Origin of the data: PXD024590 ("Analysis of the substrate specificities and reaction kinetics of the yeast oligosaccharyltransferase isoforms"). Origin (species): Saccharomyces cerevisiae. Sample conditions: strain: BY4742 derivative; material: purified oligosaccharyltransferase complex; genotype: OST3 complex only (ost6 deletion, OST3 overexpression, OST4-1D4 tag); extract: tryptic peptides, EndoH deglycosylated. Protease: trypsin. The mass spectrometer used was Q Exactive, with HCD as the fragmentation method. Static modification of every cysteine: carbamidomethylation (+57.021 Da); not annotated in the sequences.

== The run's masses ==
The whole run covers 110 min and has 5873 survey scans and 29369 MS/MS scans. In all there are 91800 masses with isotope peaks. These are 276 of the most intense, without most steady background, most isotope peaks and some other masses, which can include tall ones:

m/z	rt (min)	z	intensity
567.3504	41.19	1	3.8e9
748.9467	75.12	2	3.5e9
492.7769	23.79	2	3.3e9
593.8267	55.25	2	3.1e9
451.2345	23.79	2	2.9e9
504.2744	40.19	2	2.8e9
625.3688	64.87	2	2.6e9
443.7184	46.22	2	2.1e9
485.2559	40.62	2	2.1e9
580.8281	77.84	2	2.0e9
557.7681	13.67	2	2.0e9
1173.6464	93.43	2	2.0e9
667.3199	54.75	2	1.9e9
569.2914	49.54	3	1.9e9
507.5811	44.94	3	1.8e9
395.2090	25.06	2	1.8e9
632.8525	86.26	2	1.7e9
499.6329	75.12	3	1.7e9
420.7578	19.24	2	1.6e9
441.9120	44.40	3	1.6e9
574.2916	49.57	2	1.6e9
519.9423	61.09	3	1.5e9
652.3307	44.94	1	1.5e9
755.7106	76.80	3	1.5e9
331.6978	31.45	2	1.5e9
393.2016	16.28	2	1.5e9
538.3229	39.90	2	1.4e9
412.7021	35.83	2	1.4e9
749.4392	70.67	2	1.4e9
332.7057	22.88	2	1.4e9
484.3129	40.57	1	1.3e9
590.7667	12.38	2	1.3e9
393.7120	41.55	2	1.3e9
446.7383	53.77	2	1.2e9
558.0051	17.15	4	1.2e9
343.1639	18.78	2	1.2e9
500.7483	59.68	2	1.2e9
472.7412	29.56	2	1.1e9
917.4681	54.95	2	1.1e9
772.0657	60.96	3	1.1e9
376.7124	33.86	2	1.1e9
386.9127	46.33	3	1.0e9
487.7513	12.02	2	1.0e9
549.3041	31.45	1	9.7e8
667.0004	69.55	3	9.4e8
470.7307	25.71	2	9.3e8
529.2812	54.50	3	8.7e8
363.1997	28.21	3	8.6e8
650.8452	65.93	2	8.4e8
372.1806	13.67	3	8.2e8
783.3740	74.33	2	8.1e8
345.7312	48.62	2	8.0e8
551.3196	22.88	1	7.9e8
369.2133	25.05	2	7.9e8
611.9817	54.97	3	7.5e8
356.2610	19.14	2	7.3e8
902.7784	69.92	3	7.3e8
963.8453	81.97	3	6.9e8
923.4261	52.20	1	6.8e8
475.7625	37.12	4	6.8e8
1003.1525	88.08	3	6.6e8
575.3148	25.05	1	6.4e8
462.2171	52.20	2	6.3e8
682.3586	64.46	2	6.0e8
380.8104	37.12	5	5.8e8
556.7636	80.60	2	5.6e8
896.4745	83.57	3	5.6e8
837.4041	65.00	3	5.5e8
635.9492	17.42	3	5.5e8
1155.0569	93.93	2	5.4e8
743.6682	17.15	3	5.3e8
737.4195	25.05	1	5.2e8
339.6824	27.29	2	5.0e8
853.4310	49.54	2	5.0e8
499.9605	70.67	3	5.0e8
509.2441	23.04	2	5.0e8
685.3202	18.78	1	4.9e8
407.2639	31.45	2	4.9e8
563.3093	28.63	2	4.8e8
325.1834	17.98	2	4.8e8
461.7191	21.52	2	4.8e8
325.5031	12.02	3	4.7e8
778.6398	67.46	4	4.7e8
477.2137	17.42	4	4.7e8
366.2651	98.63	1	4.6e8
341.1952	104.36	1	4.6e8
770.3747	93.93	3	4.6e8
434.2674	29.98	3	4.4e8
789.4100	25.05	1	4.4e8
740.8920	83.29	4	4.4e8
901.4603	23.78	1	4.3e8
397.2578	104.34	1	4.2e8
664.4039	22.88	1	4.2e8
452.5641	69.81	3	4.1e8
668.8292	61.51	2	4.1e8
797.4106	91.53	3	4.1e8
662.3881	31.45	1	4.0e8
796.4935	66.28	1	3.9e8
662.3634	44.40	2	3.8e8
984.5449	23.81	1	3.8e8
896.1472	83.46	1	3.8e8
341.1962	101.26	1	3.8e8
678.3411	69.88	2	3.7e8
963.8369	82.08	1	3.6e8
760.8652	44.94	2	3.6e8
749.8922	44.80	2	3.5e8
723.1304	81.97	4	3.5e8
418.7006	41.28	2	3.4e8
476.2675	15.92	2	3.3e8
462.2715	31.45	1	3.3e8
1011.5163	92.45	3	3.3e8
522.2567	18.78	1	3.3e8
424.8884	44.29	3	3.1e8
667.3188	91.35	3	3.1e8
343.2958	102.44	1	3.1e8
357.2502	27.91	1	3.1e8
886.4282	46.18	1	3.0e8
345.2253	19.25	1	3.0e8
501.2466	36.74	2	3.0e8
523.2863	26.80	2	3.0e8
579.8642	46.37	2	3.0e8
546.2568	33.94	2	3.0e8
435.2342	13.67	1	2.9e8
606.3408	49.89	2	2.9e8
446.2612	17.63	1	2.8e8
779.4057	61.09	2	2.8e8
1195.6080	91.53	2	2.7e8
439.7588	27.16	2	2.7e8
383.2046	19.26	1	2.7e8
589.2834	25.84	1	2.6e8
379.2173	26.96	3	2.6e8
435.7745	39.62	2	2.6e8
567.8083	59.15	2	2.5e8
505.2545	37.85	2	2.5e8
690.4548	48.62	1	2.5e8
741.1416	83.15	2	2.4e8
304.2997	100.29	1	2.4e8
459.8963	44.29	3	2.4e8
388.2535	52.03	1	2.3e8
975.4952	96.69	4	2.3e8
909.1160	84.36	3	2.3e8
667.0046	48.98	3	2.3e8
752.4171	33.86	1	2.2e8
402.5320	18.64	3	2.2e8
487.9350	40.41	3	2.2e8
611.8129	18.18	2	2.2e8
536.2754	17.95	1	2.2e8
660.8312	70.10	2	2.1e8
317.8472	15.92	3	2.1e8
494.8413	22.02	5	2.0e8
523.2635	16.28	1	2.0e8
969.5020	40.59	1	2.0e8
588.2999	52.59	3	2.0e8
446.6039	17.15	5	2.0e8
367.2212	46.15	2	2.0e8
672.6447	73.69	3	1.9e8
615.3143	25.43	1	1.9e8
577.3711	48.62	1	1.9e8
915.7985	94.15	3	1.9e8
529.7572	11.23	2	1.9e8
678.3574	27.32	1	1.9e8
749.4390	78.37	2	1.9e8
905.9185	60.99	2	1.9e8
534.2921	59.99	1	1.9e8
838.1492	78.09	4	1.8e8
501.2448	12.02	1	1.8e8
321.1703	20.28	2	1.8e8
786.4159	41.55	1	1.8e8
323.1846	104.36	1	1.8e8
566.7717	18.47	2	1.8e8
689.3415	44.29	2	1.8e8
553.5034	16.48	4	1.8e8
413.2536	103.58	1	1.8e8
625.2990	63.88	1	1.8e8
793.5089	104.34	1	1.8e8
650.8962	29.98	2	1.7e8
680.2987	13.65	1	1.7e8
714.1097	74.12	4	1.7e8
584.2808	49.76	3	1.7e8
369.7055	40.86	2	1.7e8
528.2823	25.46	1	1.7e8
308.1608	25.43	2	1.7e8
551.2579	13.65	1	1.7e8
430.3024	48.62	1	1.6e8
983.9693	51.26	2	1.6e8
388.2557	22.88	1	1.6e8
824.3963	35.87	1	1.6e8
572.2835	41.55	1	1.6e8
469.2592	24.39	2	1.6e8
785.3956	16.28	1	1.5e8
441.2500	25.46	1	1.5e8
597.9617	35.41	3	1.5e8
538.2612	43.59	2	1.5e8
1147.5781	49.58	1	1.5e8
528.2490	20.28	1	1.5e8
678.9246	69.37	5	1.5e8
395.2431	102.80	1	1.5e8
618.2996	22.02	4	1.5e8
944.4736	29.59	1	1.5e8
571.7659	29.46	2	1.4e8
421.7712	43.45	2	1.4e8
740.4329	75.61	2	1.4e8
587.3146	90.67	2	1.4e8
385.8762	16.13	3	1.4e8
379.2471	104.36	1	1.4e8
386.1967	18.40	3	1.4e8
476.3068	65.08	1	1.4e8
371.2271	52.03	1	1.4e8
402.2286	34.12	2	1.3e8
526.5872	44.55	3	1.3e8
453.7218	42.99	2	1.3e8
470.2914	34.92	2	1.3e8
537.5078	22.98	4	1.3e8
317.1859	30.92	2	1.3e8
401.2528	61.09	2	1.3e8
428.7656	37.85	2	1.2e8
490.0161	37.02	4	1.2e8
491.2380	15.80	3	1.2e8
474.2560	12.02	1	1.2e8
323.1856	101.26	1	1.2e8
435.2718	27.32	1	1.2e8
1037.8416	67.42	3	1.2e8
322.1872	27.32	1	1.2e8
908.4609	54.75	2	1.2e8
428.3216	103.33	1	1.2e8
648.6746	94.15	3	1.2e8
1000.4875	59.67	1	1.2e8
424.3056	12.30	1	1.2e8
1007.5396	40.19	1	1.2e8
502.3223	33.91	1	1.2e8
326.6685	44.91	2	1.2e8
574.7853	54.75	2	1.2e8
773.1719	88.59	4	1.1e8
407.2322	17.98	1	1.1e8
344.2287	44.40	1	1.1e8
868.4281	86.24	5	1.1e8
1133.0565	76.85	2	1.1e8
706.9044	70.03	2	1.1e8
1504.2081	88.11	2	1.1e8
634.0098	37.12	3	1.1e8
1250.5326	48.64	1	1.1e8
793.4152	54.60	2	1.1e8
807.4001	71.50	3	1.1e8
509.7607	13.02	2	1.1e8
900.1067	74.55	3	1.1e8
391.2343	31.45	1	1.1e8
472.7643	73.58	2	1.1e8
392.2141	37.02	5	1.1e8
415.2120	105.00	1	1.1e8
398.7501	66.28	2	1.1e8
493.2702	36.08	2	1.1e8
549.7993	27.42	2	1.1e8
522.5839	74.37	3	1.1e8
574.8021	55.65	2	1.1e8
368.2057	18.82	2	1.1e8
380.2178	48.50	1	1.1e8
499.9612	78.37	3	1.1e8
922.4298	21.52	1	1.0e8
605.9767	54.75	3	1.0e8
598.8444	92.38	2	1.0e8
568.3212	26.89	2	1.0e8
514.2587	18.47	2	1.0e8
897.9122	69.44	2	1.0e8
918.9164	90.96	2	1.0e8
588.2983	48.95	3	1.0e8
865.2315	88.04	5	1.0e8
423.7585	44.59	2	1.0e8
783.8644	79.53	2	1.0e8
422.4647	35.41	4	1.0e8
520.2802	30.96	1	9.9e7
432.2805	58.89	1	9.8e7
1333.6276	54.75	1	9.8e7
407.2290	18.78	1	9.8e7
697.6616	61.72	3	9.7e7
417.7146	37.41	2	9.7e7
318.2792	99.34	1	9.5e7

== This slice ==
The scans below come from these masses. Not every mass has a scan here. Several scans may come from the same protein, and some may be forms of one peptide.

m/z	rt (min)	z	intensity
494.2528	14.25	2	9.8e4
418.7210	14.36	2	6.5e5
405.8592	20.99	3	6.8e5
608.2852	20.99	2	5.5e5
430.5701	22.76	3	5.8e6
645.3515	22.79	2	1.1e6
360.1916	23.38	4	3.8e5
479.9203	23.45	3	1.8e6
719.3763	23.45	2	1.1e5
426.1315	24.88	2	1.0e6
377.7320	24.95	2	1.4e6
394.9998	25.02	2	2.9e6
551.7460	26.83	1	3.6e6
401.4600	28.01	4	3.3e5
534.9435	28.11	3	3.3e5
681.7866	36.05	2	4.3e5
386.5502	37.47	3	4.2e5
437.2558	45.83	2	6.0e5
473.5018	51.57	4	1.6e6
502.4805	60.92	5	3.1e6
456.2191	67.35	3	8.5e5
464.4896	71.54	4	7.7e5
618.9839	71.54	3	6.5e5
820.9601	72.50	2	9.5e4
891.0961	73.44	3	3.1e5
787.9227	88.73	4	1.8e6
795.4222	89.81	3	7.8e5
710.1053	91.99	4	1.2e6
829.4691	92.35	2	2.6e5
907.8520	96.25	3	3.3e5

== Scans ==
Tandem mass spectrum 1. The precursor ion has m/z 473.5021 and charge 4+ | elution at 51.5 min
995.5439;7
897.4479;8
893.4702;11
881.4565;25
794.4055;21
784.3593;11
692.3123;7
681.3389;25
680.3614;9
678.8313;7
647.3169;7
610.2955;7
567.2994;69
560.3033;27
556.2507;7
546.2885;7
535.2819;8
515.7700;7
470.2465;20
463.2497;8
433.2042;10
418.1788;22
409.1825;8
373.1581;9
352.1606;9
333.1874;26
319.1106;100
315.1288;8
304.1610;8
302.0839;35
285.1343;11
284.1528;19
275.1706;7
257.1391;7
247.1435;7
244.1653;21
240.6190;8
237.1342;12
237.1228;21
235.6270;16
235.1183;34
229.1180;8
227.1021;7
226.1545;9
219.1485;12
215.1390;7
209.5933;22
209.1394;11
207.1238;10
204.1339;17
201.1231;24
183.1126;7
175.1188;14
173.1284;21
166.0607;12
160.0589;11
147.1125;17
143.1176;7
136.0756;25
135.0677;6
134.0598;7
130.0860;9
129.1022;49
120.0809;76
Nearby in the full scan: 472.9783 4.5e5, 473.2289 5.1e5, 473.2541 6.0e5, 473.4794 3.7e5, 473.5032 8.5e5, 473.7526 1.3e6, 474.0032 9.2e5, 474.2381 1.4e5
Candidates, best first:
#1 ISSPHFVEISLNPHGTR: 99%
Peak assignments:
175.1188 → y1+
333.1874 → y3+
470.2465 → y4+
235.6270 → y4++
567.2994 → y5+
284.1528 → y5++
681.3389 → y6+
881.4565 → y8+
535.2819 → y14+++
201.1231 → b2+
897.4479 → b8+
183.1126 → b2-H2O+
173.1284 → a2+
409.1825 → int. SSPH
610.2955 → int. PHFVE
120.0809 → imm(F)

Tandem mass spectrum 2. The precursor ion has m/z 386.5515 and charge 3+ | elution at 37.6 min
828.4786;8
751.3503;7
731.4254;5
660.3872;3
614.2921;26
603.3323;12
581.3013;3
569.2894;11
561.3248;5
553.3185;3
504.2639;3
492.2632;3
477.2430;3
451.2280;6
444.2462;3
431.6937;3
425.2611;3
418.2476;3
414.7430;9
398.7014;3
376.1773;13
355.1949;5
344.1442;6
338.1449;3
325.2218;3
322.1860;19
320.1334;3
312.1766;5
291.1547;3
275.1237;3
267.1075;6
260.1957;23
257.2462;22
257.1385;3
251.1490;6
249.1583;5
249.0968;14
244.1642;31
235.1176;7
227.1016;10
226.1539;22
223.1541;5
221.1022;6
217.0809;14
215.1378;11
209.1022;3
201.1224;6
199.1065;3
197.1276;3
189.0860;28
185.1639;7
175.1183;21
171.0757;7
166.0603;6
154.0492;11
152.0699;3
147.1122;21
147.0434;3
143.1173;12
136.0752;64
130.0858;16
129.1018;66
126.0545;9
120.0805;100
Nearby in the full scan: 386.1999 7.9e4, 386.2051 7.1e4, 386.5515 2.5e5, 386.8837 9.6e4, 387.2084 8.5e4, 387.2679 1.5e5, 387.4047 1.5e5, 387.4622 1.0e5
Candidates, best first:
#1 SELPKVEDLK: 99%
Peak assignments:
147.1122 → y1+
260.1957 → y2+
504.2639 → y4+
603.3323 → y5+
731.4254 → y6+
828.4786 → y7+
414.7430 → y7++
217.0809 → b2+
129.1018 → y1-H2O+
130.0858 → y1-NH3+
189.0860 → a2+

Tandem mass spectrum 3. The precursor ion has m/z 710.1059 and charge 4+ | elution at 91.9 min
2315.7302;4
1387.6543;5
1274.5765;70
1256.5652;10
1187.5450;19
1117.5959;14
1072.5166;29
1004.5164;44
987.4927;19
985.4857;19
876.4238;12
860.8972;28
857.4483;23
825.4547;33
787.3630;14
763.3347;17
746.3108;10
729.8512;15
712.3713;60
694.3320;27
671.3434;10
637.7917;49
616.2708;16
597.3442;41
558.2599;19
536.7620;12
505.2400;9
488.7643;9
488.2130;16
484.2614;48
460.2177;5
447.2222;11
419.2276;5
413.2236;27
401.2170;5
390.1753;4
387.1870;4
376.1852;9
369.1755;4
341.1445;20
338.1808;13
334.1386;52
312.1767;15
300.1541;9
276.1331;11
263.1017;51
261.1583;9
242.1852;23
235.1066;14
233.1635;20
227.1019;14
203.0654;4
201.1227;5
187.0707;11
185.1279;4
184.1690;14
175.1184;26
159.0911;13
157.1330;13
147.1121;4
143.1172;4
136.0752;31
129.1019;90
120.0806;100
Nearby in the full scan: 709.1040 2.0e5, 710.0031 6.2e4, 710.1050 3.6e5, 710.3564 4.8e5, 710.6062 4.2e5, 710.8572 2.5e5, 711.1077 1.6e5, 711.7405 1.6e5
Candidates, best first:
#1 LKPENFQFIFDAISDSCIDIATHR: 99%
Peak assignments:
175.1184 → y1+
312.1767 → y2+
413.2236 → y3+
484.2614 → y4+
597.3442 → y5+
712.3713 → y6+
825.4547 → y7+
985.4857 → y8+
1072.5166 → y9+
536.7620 → y9++
1187.5450 → y10+
1274.5765 → y11+
637.7917 → y11++
1387.6543 → y12+
694.3320 → y12++
729.8512 → y13++
787.3630 → y14++
860.8972 → y15++
242.1852 → b2+
857.4483 → b7+
1004.5164 → b8+
1117.5959 → b9+
1256.5652 → y11-H2O+
987.4927 → b8-NH3+
157.1330 → int. AI-CO
185.1279 → int. AI
187.0707 → int. DA
201.1227 → int. IS
203.0654 → int. SD
227.1019 → int. PE
233.1635 → int. FI-CO
235.1066 → int. FD-CO
261.1583 → int. FI
263.1017 → int. FD
276.1331 → int. FQ
300.1541 → int. DAI
334.1386 → int. FDA
341.1445 → int. PEN
376.1852 → int. IFD
387.1870 → int. DAIS
390.1753 → int. NFQ
447.2222 → int. IFDA
488.2130 → int. PENF
616.2708 → int. PENFQ
763.3347 → int. PENFQF
120.0806 → imm(F)

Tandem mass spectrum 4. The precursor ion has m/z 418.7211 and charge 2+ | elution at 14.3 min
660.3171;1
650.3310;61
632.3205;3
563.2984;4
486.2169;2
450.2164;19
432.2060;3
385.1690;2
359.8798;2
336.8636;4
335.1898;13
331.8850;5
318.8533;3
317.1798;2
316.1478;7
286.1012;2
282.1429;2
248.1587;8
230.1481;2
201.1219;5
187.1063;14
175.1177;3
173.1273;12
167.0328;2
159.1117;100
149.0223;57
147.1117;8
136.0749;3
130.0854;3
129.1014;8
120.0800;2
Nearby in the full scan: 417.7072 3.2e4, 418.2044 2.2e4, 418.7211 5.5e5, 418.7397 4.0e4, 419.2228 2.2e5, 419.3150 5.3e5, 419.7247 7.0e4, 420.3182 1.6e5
Candidates, best first:
#1 SVSIDSTK: 99%
Peak assignments:
147.1117 → y1+
248.1587 → y2+
335.1898 → y3+
450.2164 → y4+
563.2984 → y5+
650.3310 → y6+
187.1063 → b2+
129.1014 → y1-H2O+
130.0854 → y1-NH3+
230.1481 → y2-H2O+
317.1798 → y3-H2O+
432.2060 → y4-H2O+
632.3205 → y6-H2O+
159.1117 → a2+
173.1273 → int. SI-CO
201.1219 → int. SI
316.1478 → int. SID

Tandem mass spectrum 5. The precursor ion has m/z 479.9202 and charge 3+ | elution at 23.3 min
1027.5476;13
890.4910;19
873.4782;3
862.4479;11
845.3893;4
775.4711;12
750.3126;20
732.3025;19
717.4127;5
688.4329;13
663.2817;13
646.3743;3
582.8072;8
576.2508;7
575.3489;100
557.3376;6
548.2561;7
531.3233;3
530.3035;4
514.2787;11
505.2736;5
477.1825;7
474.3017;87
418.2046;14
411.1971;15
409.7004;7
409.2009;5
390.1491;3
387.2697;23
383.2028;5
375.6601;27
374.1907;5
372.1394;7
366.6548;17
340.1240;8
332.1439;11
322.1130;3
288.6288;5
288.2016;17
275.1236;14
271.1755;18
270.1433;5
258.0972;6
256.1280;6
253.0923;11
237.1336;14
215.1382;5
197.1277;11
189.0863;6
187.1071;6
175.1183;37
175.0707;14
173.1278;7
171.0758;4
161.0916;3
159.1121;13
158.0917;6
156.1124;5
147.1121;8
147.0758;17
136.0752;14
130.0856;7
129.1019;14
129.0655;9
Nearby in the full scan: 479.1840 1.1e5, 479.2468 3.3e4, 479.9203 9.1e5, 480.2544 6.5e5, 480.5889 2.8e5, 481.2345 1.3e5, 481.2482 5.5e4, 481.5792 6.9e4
Candidates, best first:
#1 SSVHHDSLTSVIR: 99%
Peak assignments:
175.1183 → y1+
288.2016 → y2+
387.2697 → y3+
474.3017 → y4+
575.3489 → y5+
688.4329 → y6+
775.4711 → y7+
890.4910 → y8+
1027.5476 → y9+
514.2787 → y9++
582.8072 → y10++
175.0707 → b2+
411.1971 → b4+
548.2561 → b5+
663.2817 → b6+
332.1439 → b6++
750.3126 → b7+
375.6601 → b7++
158.0917 → y1-NH3+
271.1755 → y2-NH3+
557.3376 → y5-H2O+
505.2736 → y9-H2O++
256.1280 → b3-H2O+
732.3025 → b7-H2O+
366.6548 → b7-H2O++
845.3893 → b8-H2O+
147.0758 → a2+
383.2028 → a4+
159.1121 → int. SV-CO
161.0916 → int. TS-CO
171.0758 → int. TS-H2O
187.1071 → int. SV
189.0863 → int. TS
197.1277 → int. LT-H2O
215.1382 → int. LT
237.1336 → int. VH
253.0923 → int. HD
275.1236 → int. HH
322.1130 → int. HDS-H2O
340.1240 → int. HDS
374.1907 → int. VHH
390.1491 → int. HHD
477.1825 → int. HHDS

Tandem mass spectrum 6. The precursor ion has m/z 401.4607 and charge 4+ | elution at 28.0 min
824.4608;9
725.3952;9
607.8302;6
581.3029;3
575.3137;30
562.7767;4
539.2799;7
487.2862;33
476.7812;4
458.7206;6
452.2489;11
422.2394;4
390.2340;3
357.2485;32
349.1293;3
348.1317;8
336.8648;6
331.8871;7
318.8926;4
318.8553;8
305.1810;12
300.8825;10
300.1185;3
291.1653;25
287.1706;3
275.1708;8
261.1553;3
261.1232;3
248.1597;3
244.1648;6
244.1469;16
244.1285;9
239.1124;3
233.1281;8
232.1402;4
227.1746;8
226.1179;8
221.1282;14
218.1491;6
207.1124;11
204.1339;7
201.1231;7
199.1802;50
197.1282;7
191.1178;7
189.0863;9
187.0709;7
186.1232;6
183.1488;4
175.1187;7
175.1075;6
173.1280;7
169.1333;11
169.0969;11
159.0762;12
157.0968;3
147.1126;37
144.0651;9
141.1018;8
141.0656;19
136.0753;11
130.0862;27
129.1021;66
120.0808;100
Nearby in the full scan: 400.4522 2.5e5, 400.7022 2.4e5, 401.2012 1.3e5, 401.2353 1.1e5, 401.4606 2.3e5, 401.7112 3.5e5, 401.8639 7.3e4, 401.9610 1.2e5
Candidates, best first:
#1 ADTTFDKVTHPVSGK: 99%
Peak assignments:
147.1126 → y1+
204.1339 → y2+
291.1653 → y3+
390.2340 → y4+
487.2862 → y5+
244.1469 → y5++
725.3952 → y7+
824.4608 → y8+
476.7812 → y9++
607.8302 → y11++
187.0709 → b2+
129.1021 → y1-H2O+
130.0862 → y1-NH3+
186.1232 → y2-H2O+
159.0762 → a2+
226.1179 → int. VSG-H2O
244.1285 → int. VSG
120.0808 → imm(F)

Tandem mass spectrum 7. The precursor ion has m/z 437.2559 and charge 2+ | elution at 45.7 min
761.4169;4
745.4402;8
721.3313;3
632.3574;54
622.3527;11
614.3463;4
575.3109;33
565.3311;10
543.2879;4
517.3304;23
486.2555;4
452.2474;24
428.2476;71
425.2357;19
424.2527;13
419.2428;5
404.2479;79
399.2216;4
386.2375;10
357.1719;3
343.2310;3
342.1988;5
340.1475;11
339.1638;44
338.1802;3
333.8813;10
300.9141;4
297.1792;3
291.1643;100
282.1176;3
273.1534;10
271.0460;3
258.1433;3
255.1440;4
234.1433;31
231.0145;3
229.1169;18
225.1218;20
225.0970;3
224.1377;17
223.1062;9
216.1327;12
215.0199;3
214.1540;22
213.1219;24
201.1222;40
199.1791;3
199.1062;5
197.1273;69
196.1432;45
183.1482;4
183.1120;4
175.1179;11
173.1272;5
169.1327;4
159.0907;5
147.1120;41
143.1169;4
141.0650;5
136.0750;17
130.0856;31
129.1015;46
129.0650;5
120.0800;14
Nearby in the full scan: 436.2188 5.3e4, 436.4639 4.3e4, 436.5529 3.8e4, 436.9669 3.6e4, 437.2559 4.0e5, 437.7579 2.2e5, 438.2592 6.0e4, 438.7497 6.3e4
Candidates, best first:
#1 QLDILGSK: 99%
Peak assignments:
147.1120 → y1+
234.1433 → y2+
291.1643 → y3+
404.2479 → y4+
517.3304 → y5+
632.3574 → y6+
745.4402 → y7+
357.1719 → b3+
129.1015 → y1-H2O+
130.0856 → y1-NH3+
216.1327 → y2-H2O+
273.1534 → y3-H2O+
386.2375 → y4-H2O+
614.3463 → y6-H2O+
224.1377 → b2-H2O+
225.1218 → b2-NH3+
339.1638 → b3-H2O+
340.1475 → b3-NH3+
452.2474 → b4-H2O+
565.3311 → b5-H2O+
622.3527 → b6-H2O+
214.1540 → a2+
428.2476 → precursor-H2O++
201.1222 → int. LD-CO
229.1169 → int. LD
258.1433 → int. LGS
342.1988 → int. LDI
399.2216 → int. DILG

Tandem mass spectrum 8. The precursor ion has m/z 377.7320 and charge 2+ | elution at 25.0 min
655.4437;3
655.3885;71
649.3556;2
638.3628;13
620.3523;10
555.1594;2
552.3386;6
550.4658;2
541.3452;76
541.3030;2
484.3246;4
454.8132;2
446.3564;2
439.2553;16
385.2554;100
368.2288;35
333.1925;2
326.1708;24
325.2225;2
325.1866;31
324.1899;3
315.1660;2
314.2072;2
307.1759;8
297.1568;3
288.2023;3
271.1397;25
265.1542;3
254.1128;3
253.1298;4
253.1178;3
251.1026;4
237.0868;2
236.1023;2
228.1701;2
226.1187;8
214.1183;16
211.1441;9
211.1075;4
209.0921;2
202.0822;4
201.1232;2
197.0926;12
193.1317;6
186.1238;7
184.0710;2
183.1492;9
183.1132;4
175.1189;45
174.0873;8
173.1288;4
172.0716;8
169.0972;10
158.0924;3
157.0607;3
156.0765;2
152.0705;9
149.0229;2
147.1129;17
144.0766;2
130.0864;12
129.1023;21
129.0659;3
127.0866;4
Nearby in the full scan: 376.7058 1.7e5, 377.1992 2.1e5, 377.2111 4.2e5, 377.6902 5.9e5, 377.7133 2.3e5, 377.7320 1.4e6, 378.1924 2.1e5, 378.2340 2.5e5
Candidates, best first:
#1 VNGVPLR: 99%
Peak assignments:
175.1189 → y1+
288.2023 → y2+
385.2554 → y3+
484.3246 → y4+
541.3452 → y5+
655.3885 → y6+
214.1183 → b2+
271.1397 → b3+
158.0924 → y1-NH3+
368.2288 → y3-NH3+
638.3628 → y6-NH3+
197.0926 → b2-NH3+
253.1298 → b3-H2O+
254.1128 → b3-NH3+
186.1238 → a2+
144.0766 → int. NG-CO
172.0716 → int. NG
183.1492 → int. PL-CO
211.1441 → int. PL

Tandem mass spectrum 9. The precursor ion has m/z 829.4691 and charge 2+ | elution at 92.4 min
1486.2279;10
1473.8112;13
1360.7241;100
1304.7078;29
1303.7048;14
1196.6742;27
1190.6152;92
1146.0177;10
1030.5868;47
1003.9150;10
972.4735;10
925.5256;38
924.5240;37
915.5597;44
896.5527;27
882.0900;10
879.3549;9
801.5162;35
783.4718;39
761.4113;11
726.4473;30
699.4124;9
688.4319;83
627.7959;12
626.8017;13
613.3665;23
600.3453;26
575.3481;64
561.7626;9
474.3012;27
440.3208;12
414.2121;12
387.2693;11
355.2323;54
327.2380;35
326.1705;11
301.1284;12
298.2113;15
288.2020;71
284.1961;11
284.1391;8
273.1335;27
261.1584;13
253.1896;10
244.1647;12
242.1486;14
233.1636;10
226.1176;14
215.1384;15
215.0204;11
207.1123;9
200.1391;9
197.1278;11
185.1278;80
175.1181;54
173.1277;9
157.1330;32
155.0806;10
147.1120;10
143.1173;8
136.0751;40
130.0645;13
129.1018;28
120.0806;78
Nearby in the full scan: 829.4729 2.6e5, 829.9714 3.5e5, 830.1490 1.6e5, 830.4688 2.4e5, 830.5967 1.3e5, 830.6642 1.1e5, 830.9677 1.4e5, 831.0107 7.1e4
Candidates, best first:
#1 IALGLCDNLLTSVIR: 99%
Peak assignments:
175.1181 → y1+
288.2020 → y2+
387.2693 → y3+
474.3012 → y4+
575.3481 → y5+
688.4319 → y6+
801.5162 → y7+
915.5597 → y8+
1030.5868 → y9+
1190.6152 → y10+
1303.7048 → y11+
1360.7241 → y12+
1473.8112 → y13+
185.1278 → b2+
298.2113 → b3+
355.2323 → b4+
157.1330 → a2+
327.2380 → a4+
197.1278 → int. LT-H2O
215.1384 → int. LT
242.1486 → int. ALG
284.1961 → int. LGL

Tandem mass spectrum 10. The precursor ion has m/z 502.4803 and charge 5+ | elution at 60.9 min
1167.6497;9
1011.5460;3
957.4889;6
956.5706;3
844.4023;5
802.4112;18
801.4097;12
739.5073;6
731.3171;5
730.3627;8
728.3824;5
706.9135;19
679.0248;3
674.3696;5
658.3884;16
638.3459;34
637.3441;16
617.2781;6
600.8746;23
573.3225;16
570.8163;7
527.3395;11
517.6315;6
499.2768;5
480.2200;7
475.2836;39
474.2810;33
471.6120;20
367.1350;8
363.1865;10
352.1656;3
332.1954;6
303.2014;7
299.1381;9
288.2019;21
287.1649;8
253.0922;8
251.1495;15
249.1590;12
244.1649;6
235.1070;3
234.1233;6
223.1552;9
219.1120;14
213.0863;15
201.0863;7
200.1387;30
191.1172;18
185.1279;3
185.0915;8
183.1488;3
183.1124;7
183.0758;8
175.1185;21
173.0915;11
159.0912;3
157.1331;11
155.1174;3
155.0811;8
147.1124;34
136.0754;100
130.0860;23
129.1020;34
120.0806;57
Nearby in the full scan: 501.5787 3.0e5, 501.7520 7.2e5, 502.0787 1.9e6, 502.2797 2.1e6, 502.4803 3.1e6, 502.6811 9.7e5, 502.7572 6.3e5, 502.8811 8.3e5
Candidates, best first:
#1 NLHDNHLLHPDFASRPLLLGVK with an M+2 precursor: 99%
Peak assignments:
147.1124 → y1+
303.2014 → y3+
739.5073 → y7+
527.3395 → y10++
600.8746 → y11++
658.3884 → y12++
706.9135 → y13++
471.6120 → y13+++
480.2200 → b4+
731.3171 → b6+
844.4023 → b7+
957.4889 → b8+
129.1020 → y1-H2O+
130.0860 → y1-NH3+
200.1387 → a2+
367.1350 → int. HDN
120.0806 → imm(F)

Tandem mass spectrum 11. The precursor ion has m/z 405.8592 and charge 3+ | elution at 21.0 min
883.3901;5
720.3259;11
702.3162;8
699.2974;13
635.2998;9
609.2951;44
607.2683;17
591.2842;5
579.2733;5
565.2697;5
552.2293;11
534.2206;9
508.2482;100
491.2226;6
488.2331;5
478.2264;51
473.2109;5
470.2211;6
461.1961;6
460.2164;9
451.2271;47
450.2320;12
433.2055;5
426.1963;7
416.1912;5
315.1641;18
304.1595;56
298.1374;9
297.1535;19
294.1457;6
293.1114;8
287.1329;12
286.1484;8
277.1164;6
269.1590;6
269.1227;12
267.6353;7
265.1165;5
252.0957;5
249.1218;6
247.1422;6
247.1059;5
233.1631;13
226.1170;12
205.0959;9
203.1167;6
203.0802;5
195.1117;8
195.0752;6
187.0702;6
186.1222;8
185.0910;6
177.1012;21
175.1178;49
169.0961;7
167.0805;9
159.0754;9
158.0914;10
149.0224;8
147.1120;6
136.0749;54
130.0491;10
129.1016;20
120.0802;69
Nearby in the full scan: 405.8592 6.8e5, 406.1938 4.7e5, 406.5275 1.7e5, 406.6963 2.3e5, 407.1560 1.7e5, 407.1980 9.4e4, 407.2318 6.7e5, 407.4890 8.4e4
Candidates, best first:
#1 KGEYETGFER: 99%
Peak assignments:
175.1178 → y1+
304.1595 → y2+
451.2271 → y3+
226.1170 → y3++
508.2482 → y4+
609.2951 → y5+
186.1222 → b2+
315.1641 → b3+
478.2264 → b4+
607.2683 → b5+
158.0914 → y1-NH3+
286.1484 → y2-H2O+
287.1329 → y2-NH3+
491.2226 → y4-NH3+
591.2842 → y5-H2O+
720.3259 → y6-H2O+
883.3901 → y7-H2O+
169.0961 → b2-NH3+
297.1535 → b3-H2O+
298.1374 → b3-NH3+
460.2164 → b4-H2O+
461.1961 → b4-NH3+
450.2320 → a4+
579.2733 → a5+
159.0754 → int. TG
177.1012 → int. GF-CO
187.0702 → int. GE
205.0959 → int. GF
249.1218 → int. FE-CO
265.1165 → int. EY-CO
277.1164 → int. FE
293.1114 → int. EY
120.0802 → imm(F)
136.0749 → imm(Y)

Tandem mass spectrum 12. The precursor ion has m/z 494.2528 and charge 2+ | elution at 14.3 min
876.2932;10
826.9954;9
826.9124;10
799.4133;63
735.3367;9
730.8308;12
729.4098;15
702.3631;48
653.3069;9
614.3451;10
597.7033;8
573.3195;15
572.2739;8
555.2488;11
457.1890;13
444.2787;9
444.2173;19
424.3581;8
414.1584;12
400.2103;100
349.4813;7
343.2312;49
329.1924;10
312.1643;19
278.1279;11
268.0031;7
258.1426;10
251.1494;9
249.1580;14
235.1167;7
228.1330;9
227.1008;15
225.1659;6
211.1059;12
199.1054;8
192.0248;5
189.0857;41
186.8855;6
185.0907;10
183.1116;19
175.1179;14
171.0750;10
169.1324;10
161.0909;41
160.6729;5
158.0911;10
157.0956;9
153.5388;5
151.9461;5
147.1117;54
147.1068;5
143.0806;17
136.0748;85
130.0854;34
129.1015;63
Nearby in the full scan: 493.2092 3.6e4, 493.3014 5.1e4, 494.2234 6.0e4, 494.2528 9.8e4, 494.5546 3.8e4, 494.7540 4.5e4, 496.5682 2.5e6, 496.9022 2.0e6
Candidates, best first:
#1 STPEETPVK: 99%
Peak assignments:
147.1117 → y1+
343.2312 → y3+
444.2787 → y4+
573.3195 → y5+
702.3631 → y6+
799.4133 → y7+
400.2103 → y7++
189.0857 → b2+
129.1015 → y1-H2O+
130.0854 → y1-NH3+
171.0750 → b2-H2O+
161.0909 → a2+
258.1426 → a3+
199.1054 → int. TP
227.1008 → int. PE
457.1890 → int. TPEE
653.3069 → int. PEETPV

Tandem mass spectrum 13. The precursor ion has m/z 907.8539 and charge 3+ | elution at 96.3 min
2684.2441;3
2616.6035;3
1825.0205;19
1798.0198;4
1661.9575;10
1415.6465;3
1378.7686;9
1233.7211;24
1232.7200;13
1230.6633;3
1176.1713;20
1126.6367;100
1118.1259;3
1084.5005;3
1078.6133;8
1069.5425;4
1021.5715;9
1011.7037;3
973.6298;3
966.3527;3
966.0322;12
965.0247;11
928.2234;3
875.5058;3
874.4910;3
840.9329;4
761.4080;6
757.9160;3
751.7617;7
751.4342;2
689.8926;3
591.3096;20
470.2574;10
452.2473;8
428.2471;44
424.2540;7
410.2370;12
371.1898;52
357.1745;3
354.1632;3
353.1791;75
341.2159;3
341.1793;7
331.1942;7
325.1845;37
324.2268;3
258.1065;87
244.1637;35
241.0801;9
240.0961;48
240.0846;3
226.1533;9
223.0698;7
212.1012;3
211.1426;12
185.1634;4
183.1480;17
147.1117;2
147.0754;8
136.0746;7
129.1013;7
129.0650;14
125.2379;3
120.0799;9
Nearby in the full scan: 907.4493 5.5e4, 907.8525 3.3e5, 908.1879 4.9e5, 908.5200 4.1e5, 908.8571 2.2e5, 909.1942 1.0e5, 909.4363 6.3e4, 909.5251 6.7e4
Candidates, best first: no confident match

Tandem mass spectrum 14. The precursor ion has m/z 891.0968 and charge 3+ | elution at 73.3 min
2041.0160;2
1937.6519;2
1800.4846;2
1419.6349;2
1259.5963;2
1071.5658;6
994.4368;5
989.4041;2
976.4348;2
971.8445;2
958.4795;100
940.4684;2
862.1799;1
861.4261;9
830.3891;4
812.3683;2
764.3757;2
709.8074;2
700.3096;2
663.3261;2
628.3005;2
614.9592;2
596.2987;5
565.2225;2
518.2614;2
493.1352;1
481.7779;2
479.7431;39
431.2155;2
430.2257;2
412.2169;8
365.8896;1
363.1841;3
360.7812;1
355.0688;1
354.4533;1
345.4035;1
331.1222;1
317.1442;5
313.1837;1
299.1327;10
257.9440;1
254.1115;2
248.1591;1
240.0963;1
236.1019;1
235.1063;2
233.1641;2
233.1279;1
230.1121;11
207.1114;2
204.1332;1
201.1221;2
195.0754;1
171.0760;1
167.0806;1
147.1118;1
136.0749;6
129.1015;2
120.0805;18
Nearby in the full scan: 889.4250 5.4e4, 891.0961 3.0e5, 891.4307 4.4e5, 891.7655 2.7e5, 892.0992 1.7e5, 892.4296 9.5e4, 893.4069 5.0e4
Candidates, best first:
#1 TQSISFDNTPSSTSFIPPTNSVSEK: 90%
Peak assignments:
147.1118 → y1+
363.1841 → y3+
663.3261 → y6+
764.3757 → y7+
861.4261 → y8+
431.2155 → y8++
958.4795 → y9+
479.7431 → y9++
1071.5658 → y10+
230.1121 → b2+
317.1442 → b3+
430.2257 → b4+
994.4368 → b9+
129.1015 → y1-H2O+
940.4684 → y9-H2O+
299.1327 → b3-H2O+
412.2169 → b4-H2O+
976.4348 → b9-H2O+
201.1221 → int. SI
207.1114 → int. SF-CO
235.1063 → int. SF
331.1222 → int. DNT
596.2987 → int. PPTNSV
120.0805 → imm(F)

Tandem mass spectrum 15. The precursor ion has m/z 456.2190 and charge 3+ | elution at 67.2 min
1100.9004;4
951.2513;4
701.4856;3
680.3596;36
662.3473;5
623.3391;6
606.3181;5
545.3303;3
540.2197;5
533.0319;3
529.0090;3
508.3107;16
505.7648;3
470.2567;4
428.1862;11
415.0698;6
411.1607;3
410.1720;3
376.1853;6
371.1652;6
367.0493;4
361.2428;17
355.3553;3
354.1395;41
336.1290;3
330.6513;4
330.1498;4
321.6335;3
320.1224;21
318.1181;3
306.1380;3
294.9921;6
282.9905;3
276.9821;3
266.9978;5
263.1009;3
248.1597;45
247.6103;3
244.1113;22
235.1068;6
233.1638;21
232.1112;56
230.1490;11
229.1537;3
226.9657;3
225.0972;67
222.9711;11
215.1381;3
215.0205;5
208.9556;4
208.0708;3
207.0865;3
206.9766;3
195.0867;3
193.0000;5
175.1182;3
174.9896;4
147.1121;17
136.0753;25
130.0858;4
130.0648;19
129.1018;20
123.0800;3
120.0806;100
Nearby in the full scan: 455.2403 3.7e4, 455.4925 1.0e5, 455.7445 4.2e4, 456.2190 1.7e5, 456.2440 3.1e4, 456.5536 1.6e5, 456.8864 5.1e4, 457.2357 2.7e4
Candidates, best first:
#1 SHEWFGDFITK: 99%
Peak assignments:
147.1121 → y1+
248.1597 → y2+
361.2428 → y3+
508.3107 → y4+
623.3391 → y5+
680.3596 → y6+
225.0972 → b2+
354.1395 → b3+
540.2197 → b4+
129.1018 → y1-H2O+
130.0858 → y1-NH3+
230.1490 → y2-H2O+
662.3473 → y6-H2O+
207.0865 → b2-H2O+
336.1290 → b3-H2O+
215.1381 → int. IT
235.1068 → int. DF-CO
263.1009 → int. DF
320.1224 → int. FGD
376.1853 → int. DFI
120.0806 → imm(F)

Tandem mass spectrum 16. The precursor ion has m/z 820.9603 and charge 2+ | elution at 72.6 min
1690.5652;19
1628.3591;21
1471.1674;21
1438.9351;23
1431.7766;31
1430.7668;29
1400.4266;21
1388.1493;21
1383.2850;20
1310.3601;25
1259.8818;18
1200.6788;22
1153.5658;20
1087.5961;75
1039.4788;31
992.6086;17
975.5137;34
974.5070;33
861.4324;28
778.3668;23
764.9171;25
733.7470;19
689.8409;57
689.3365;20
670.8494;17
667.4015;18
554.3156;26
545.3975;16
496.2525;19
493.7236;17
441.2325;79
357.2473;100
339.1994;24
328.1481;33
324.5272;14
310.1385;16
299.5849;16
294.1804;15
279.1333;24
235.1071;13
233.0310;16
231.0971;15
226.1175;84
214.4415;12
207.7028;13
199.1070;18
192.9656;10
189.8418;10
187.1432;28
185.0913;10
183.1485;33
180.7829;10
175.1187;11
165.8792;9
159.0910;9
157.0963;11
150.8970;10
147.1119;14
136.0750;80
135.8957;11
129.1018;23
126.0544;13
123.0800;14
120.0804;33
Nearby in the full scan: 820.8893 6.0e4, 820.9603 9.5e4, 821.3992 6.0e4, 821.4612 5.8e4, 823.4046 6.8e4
Candidates, best first:
#1 IPTEILLDNSSTPIK: 99%
Peak assignments:
147.1119 → y1+
357.2473 → y3+
861.4324 → y8+
974.5070 → y9+
1087.5961 → y10+
1200.6788 → y11+
1430.7668 → y13+
441.2325 → b4+
554.3156 → b5+
667.4015 → b6+
129.1018 → y1-H2O+
294.1804 → b3-H2O+
183.1485 → a2+
310.1385 → int. PTE-H2O
328.1481 → int. PTE
975.5137 → y9+ 13C
1431.7766 → y13+ 13C

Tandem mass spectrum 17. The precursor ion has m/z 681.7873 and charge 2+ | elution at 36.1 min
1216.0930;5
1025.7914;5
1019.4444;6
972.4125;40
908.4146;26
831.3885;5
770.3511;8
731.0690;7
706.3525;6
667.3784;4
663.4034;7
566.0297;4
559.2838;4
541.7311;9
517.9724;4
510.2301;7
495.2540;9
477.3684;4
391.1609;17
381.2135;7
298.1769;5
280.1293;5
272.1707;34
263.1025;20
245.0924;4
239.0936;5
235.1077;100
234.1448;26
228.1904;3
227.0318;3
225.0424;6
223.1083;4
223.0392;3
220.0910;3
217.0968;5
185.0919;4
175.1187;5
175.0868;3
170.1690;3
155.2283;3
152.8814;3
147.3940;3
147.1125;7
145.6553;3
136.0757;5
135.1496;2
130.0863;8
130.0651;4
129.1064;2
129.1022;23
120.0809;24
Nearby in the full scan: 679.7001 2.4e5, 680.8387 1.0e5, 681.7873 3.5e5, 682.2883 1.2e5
Candidates, best first:
#1 DFQSDM[+15.9949]QNFSK: 99%
Peak assignments:
147.1125 → y1+
234.1448 → y2+
381.2135 → y3+
495.2540 → y4+
770.3511 → y6+
972.4125 → y8+
263.1025 → b2+
391.1609 → b3+
129.1022 → y1-H2O+
130.0863 → y1-NH3+
706.3525 → y6-CH4SO+
908.4146 → y8-CH4SO+
541.7311 → y9-H2O++
245.0924 → b2-H2O+
235.1077 → a2+
120.0809 → imm(F)

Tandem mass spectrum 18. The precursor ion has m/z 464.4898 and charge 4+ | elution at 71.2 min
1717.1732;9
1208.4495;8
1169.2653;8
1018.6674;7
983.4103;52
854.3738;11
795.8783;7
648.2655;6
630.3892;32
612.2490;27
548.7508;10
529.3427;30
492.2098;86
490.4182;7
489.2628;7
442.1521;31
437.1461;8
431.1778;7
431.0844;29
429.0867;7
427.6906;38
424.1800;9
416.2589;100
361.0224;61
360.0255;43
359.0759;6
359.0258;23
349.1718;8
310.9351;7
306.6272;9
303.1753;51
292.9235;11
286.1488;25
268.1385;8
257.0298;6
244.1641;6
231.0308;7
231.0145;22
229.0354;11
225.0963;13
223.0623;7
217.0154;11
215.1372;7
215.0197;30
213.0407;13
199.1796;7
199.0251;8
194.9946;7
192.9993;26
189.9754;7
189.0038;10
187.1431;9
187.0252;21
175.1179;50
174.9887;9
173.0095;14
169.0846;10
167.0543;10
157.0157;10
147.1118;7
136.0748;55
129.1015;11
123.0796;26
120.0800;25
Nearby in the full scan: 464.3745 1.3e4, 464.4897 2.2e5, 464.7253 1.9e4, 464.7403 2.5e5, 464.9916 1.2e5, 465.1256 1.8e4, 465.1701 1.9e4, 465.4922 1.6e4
Candidates, best first:
#1 SHSHYLEEIETLIQR: 99%
Peak assignments:
175.1179 → y1+
303.1753 → y2+
416.2589 → y3+
529.3427 → y4+
630.3892 → y5+
225.0963 → b2+
612.2490 → b5+
306.6272 → b5++
854.3738 → b7+
427.6906 → b7++
983.4103 → b8+
492.2098 → b8++
548.7508 → b9++
286.1488 → y2-NH3+
431.1778 → b4-H2O+
187.1431 → int. TL-CO
215.1372 → int. TL
136.0748 → imm(Y)

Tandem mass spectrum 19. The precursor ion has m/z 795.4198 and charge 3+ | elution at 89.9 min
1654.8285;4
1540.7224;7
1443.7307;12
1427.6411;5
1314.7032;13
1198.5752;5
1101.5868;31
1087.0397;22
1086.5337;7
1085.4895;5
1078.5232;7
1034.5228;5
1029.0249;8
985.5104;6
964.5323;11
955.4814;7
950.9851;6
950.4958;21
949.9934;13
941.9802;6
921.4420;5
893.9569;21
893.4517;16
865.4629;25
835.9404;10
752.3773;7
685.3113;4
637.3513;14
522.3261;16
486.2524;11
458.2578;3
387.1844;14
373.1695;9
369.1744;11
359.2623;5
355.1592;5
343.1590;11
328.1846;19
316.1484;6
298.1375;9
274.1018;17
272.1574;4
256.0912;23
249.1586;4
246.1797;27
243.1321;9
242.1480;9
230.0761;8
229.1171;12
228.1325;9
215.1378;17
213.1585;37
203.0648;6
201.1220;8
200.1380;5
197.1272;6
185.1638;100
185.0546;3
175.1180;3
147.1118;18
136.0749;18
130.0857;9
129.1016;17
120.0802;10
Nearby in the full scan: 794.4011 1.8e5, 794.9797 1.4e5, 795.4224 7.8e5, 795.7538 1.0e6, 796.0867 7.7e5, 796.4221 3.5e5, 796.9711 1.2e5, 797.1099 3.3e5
Candidates, best first:
#1 VLDSAIDNLENVHVLDDYIVK: 99%
Peak assignments:
147.1118 → y1+
246.1797 → y2+
359.2623 → y3+
522.3261 → y4+
637.3513 → y5+
752.3773 → y6+
865.4629 → y7+
964.5323 → y8+
1101.5868 → y9+
1314.7032 → y11+
1443.7307 → y12+
835.9404 → y14++
893.4517 → y15++
949.9934 → y16++
985.5104 → y17++
1029.0249 → y18++
1086.5337 → y19++
213.1585 → b2+
328.1846 → b3+
486.2524 → b5+
129.1016 → y1-H2O+
130.0857 → y1-NH3+
185.1638 → a2+
458.2578 → a5+
185.0546 → int. DS-H2O
200.1380 → int. NL-CO
201.1220 → int. LD-CO
203.0648 → int. DS
215.1378 → int. LE-CO
228.1325 → int. NL
229.1171 → int. LD
230.0761 → int. DN
243.1321 → int. LE
256.0912 → int. DSA-H2O
272.1574 → int. SAI
274.1018 → int. DSA
298.1375 → int. LDS-H2O
316.1484 → int. LDS
343.1590 → int. IDN
387.1844 → int. LDSA
136.0749 → imm(Y)
893.9569 → y15++ 13C
950.4958 → y16++ 13C

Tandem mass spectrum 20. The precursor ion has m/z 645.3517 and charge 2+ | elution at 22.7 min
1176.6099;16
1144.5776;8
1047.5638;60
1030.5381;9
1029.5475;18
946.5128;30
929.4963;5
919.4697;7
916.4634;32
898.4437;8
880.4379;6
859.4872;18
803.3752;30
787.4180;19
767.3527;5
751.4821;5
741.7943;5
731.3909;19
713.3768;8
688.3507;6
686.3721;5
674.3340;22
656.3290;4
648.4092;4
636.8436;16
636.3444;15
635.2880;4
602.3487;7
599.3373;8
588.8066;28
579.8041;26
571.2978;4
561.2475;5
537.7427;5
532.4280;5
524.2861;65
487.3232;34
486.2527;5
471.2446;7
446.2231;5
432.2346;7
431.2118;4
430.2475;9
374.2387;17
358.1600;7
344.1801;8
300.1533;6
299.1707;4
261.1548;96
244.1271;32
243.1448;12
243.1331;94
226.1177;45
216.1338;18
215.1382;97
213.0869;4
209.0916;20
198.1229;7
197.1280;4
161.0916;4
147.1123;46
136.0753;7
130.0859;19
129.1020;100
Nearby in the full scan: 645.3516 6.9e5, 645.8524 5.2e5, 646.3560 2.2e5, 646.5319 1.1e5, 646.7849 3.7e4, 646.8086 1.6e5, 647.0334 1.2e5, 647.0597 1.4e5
Candidates, best first:
#1 IETSKEDLINK: 99%
Peak assignments:
147.1123 → y1+
261.1548 → y2+
374.2387 → y3+
487.3232 → y4+
602.3487 → y5+
731.3909 → y6+
859.4872 → y7+
430.2475 → y7++
946.5128 → y8+
1047.5638 → y9+
524.2861 → y9++
1176.6099 → y10+
588.8066 → y10++
243.1331 → b2+
344.1801 → b3+
431.2118 → b4+
688.3507 → b6+
803.3752 → b7+
916.4634 → b8+
1029.5475 → b9+
129.1020 → y1-H2O+
130.0859 → y1-NH3+
243.1448 → y2-H2O+
244.1271 → y2-NH3+
713.3768 → y6-H2O+
929.4963 → y8-NH3+
1030.5381 → y9-NH3+
579.8041 → y10-H2O++
898.4437 → b8-H2O+
215.1382 → a2+
636.3444 → precursor-H2O++
198.1229 → int. SK-H2O
216.1338 → int. SK
358.1600 → int. EDL
446.2231 → int. ETSK
471.2446 → int. EDLI
486.2527 → int. KEDL
636.8436 → precursor-H2O++ 13C

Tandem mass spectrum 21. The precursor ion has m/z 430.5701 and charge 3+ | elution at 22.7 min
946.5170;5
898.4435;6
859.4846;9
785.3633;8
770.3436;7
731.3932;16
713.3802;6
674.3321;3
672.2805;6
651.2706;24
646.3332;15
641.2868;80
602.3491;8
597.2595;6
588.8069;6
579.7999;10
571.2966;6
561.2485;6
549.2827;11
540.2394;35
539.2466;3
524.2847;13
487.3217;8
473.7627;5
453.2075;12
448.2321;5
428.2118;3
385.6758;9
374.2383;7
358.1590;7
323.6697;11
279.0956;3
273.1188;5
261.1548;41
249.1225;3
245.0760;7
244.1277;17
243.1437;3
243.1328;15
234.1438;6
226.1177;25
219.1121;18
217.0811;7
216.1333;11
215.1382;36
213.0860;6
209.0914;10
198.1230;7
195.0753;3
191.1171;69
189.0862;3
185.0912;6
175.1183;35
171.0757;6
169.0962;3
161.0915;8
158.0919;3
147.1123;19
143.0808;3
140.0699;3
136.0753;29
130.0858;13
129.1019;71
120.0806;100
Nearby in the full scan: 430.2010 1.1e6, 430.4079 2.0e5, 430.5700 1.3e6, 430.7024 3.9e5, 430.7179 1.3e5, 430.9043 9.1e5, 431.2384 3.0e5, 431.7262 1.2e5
Same neutral mass as scan 20, at another charge and at about the same time. Shared peaks include scan 20's y3+, y4+, y5+, y6+, y7+, y8+, y9++ and y10++.
Candidates, best first:
#1 IETSKEDLINK: 99%
Peak assignments:
147.1123 → y1+
261.1548 → y2+
374.2383 → y3+
487.3217 → y4+
602.3491 → y5+
731.3932 → y6+
859.4846 → y7+
946.5170 → y8+
473.7627 → y8++
524.2847 → y9++
588.8069 → y10++
243.1328 → b2+
129.1019 → y1-H2O+
130.0858 → y1-NH3+
243.1437 → y2-H2O+
244.1277 → y2-NH3+
713.3802 → y6-H2O+
579.7999 → y10-H2O++
785.3633 → b7-H2O+
898.4435 → b8-H2O+
215.1382 → a2+
358.1590 → int. EDL

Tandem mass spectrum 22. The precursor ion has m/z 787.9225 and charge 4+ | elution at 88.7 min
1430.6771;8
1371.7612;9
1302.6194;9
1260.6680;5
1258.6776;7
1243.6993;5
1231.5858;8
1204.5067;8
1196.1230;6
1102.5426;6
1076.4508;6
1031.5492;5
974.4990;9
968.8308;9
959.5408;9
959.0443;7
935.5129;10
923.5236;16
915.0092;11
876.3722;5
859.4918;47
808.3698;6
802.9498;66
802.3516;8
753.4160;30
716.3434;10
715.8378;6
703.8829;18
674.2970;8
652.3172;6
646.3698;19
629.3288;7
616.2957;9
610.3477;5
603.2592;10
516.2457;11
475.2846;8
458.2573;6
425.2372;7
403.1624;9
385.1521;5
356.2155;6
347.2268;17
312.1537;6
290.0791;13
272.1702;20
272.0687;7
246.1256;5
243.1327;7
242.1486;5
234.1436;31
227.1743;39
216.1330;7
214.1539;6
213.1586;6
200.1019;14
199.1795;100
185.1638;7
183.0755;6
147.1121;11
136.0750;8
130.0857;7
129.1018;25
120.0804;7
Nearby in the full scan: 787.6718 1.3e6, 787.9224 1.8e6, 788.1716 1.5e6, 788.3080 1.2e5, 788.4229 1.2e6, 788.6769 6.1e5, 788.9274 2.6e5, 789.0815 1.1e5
Candidates, best first:
#1 LIECIKTDEEAQIVVDSLRPYTVQLSK with an M+1 precursor: 99%
Peak assignments:
147.1121 → y1+
234.1436 → y2+
347.2268 → y3+
475.2846 → y4+
935.5129 → y8+
646.3698 → y11++
703.8829 → y12++
753.4160 → y13++
802.9498 → y14++
859.4918 → y15++
923.5236 → y16++
959.0443 → y17++
1196.1230 → y21++
974.4990 → y25+++
227.1743 → b2+
356.2155 → b3+
516.2457 → b4+
629.3288 → b5+
1102.5426 → b9+
1231.5858 → b10+
616.2957 → b10++
1302.6194 → b11+
1430.6771 → b12+
715.8378 → b12++
129.1018 → y1-H2O+
130.0857 → y1-NH3+
216.1330 → y2-H2O+
458.2573 → y4-NH3+
915.0092 → y16-NH3++
199.1795 → a2+
185.1638 → int. IV-CO
200.1019 → int. AQ
213.1586 → int. IV
214.1539 → int. QI-CO
242.1486 → int. QI
243.1327 → int. IE
272.0687 → int. EC-H2O
290.0791 → int. EC
385.1521 → int. IEC-H2O
403.1624 → int. IEC
136.0750 → imm(Y)
716.3434 → b12++ 13C
959.5408 → y17++ 13C

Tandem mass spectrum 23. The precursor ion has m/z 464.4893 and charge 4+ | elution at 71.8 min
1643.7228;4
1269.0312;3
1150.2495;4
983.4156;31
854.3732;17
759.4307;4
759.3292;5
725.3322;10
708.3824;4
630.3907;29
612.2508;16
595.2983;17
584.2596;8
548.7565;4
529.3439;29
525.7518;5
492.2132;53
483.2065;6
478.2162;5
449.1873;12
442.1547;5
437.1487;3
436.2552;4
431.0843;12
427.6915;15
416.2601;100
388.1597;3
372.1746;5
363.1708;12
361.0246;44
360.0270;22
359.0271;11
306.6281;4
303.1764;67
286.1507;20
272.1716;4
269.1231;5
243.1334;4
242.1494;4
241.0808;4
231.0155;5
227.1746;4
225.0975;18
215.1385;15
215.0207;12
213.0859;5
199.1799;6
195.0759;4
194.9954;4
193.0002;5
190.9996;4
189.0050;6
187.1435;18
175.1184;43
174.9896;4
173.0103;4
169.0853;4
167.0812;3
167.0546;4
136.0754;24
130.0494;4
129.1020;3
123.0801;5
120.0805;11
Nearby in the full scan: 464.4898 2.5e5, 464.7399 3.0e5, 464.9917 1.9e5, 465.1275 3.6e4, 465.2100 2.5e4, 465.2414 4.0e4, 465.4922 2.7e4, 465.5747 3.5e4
The same precursor as scan 18. Recurring here: scan 18's b8+, b8++, b9++, y1+, y2+, y3+, y4+ and y5+.
Candidates, best first:
#1 SHSHYLEEIETLIQR: 99%
Peak assignments:
175.1184 → y1+
303.1764 → y2+
416.2601 → y3+
529.3439 → y4+
630.3907 → y5+
759.4307 → y6+
225.0975 → b2+
449.1873 → b4+
612.2508 → b5+
306.6281 → b5++
725.3322 → b6+
363.1708 → b6++
854.3732 → b7+
427.6915 → b7++
983.4156 → b8+
492.2132 → b8++
548.7565 → b9++
286.1507 → y2-NH3+
483.2065 → b8-H2O++
584.2596 → a5+
187.1435 → int. TL-CO
199.1799 → int. LI-CO
215.1385 → int. TL
227.1746 → int. LI
242.1494 → int. IQ
243.1334 → int. LE
372.1746 → int. LEE
388.1597 → int. SHY
136.0754 → imm(Y)

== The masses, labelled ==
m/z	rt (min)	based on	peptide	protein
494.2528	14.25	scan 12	STPEETPVK	SIS2
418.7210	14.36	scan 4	SVSIDSTK	NSG2
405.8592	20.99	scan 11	KGEYETGFER	SUP35
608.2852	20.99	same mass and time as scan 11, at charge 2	KGEYETGFER	SUP35
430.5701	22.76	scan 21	IETSKEDLINK	PUF4
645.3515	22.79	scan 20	IETSKEDLINK	PUF4
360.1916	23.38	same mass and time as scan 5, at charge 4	SSVHHDSLTSVIR	NSG2
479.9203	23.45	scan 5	SSVHHDSLTSVIR	NSG2
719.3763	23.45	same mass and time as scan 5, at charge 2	SSVHHDSLTSVIR	NSG2
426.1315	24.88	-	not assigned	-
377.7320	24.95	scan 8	VNGVPLR	RPL6B (or a close relative)
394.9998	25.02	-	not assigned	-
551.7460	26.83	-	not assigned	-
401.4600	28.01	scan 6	ADTTFDKVTHPVSGK	MCD4
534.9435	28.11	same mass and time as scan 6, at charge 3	ADTTFDKVTHPVSGK	MCD4
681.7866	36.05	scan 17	DFQSDM[+15.9949]QNFSK	PUF4
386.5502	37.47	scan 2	SELPKVEDLK	SUP35
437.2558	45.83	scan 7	QLDILGSK	PUF4
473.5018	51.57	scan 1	ISSPHFVEISLNPHGTR	PUF4
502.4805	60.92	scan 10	NLHDNHLLHPDFASRPLLLGVK with an M+2 precursor	NSG2
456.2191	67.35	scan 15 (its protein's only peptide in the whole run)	SHEWFGDFITK	DGK1 (rests on one peptide)
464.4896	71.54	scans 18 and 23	SHSHYLEEIETLIQR	MCD4
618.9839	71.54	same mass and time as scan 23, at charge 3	SHSHYLEEIETLIQR	MCD4
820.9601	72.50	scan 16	IPTEILLDNSSTPIK	YNL234W
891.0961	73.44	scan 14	TQSISFDNTPSSTSFIPPTNSVSEK	PUF4
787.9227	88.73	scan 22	LIECIKTDEEAQIVVDSLRPYTVQLSK with an M+1 precursor	PUF4
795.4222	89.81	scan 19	VLDSAIDNLENVHVLDDYIVK	YNL234W
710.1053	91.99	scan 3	LKPENFQFIFDAISDSCIDIATHR	PUF4
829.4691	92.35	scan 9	IALGLCDNLLTSVIR	SIS2 (or a close relative)
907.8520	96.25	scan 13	not assigned	-

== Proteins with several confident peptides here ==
- Scans 1, 3, 7, 14, 17, 20, 21 and 22: 7 peptides of Pumilio homology domain family member 4 (PUF4, P25339). These scans cover residues 226-236, 252-276, 282-292, 584-591, 635-651, 656-682 and 697-720 of its 888 residues.
- Scans 2 and 11: 2 peptides of Eukaryotic peptide chain release factor GTP-binding subunit (SUP35, P05453). These scans cover residues 210-219 and 373-382 of its 685 residues.
- Scans 4, 5 and 10: 3 peptides of Protein NSG2 (NSG2, P53898). These scans cover residues 47-54, 132-153 and 194-206 of its 299 residues.
- Scans 6, 18 and 23: 2 peptides of GPI ethanolamine phosphate transferase 1 (MCD4, P36051). These scans cover residues 61-75 and 403-417 of its 919 residues.
- Scans 9 and 12: 2 peptides of Phosphopantothenoylcysteine decarboxylase subunit SIS2 (SIS2, P36024). These scans cover residues 228-236 and 401-415 of its 562 residues. 1 of the peptides could also come from a close relative.
- Scans 16 and 19: 2 peptides of Uncharacterized globin-like protein YNL234W (YNL234W, P53857). These scans cover residues 219-239 and 357-371 of its 426 residues.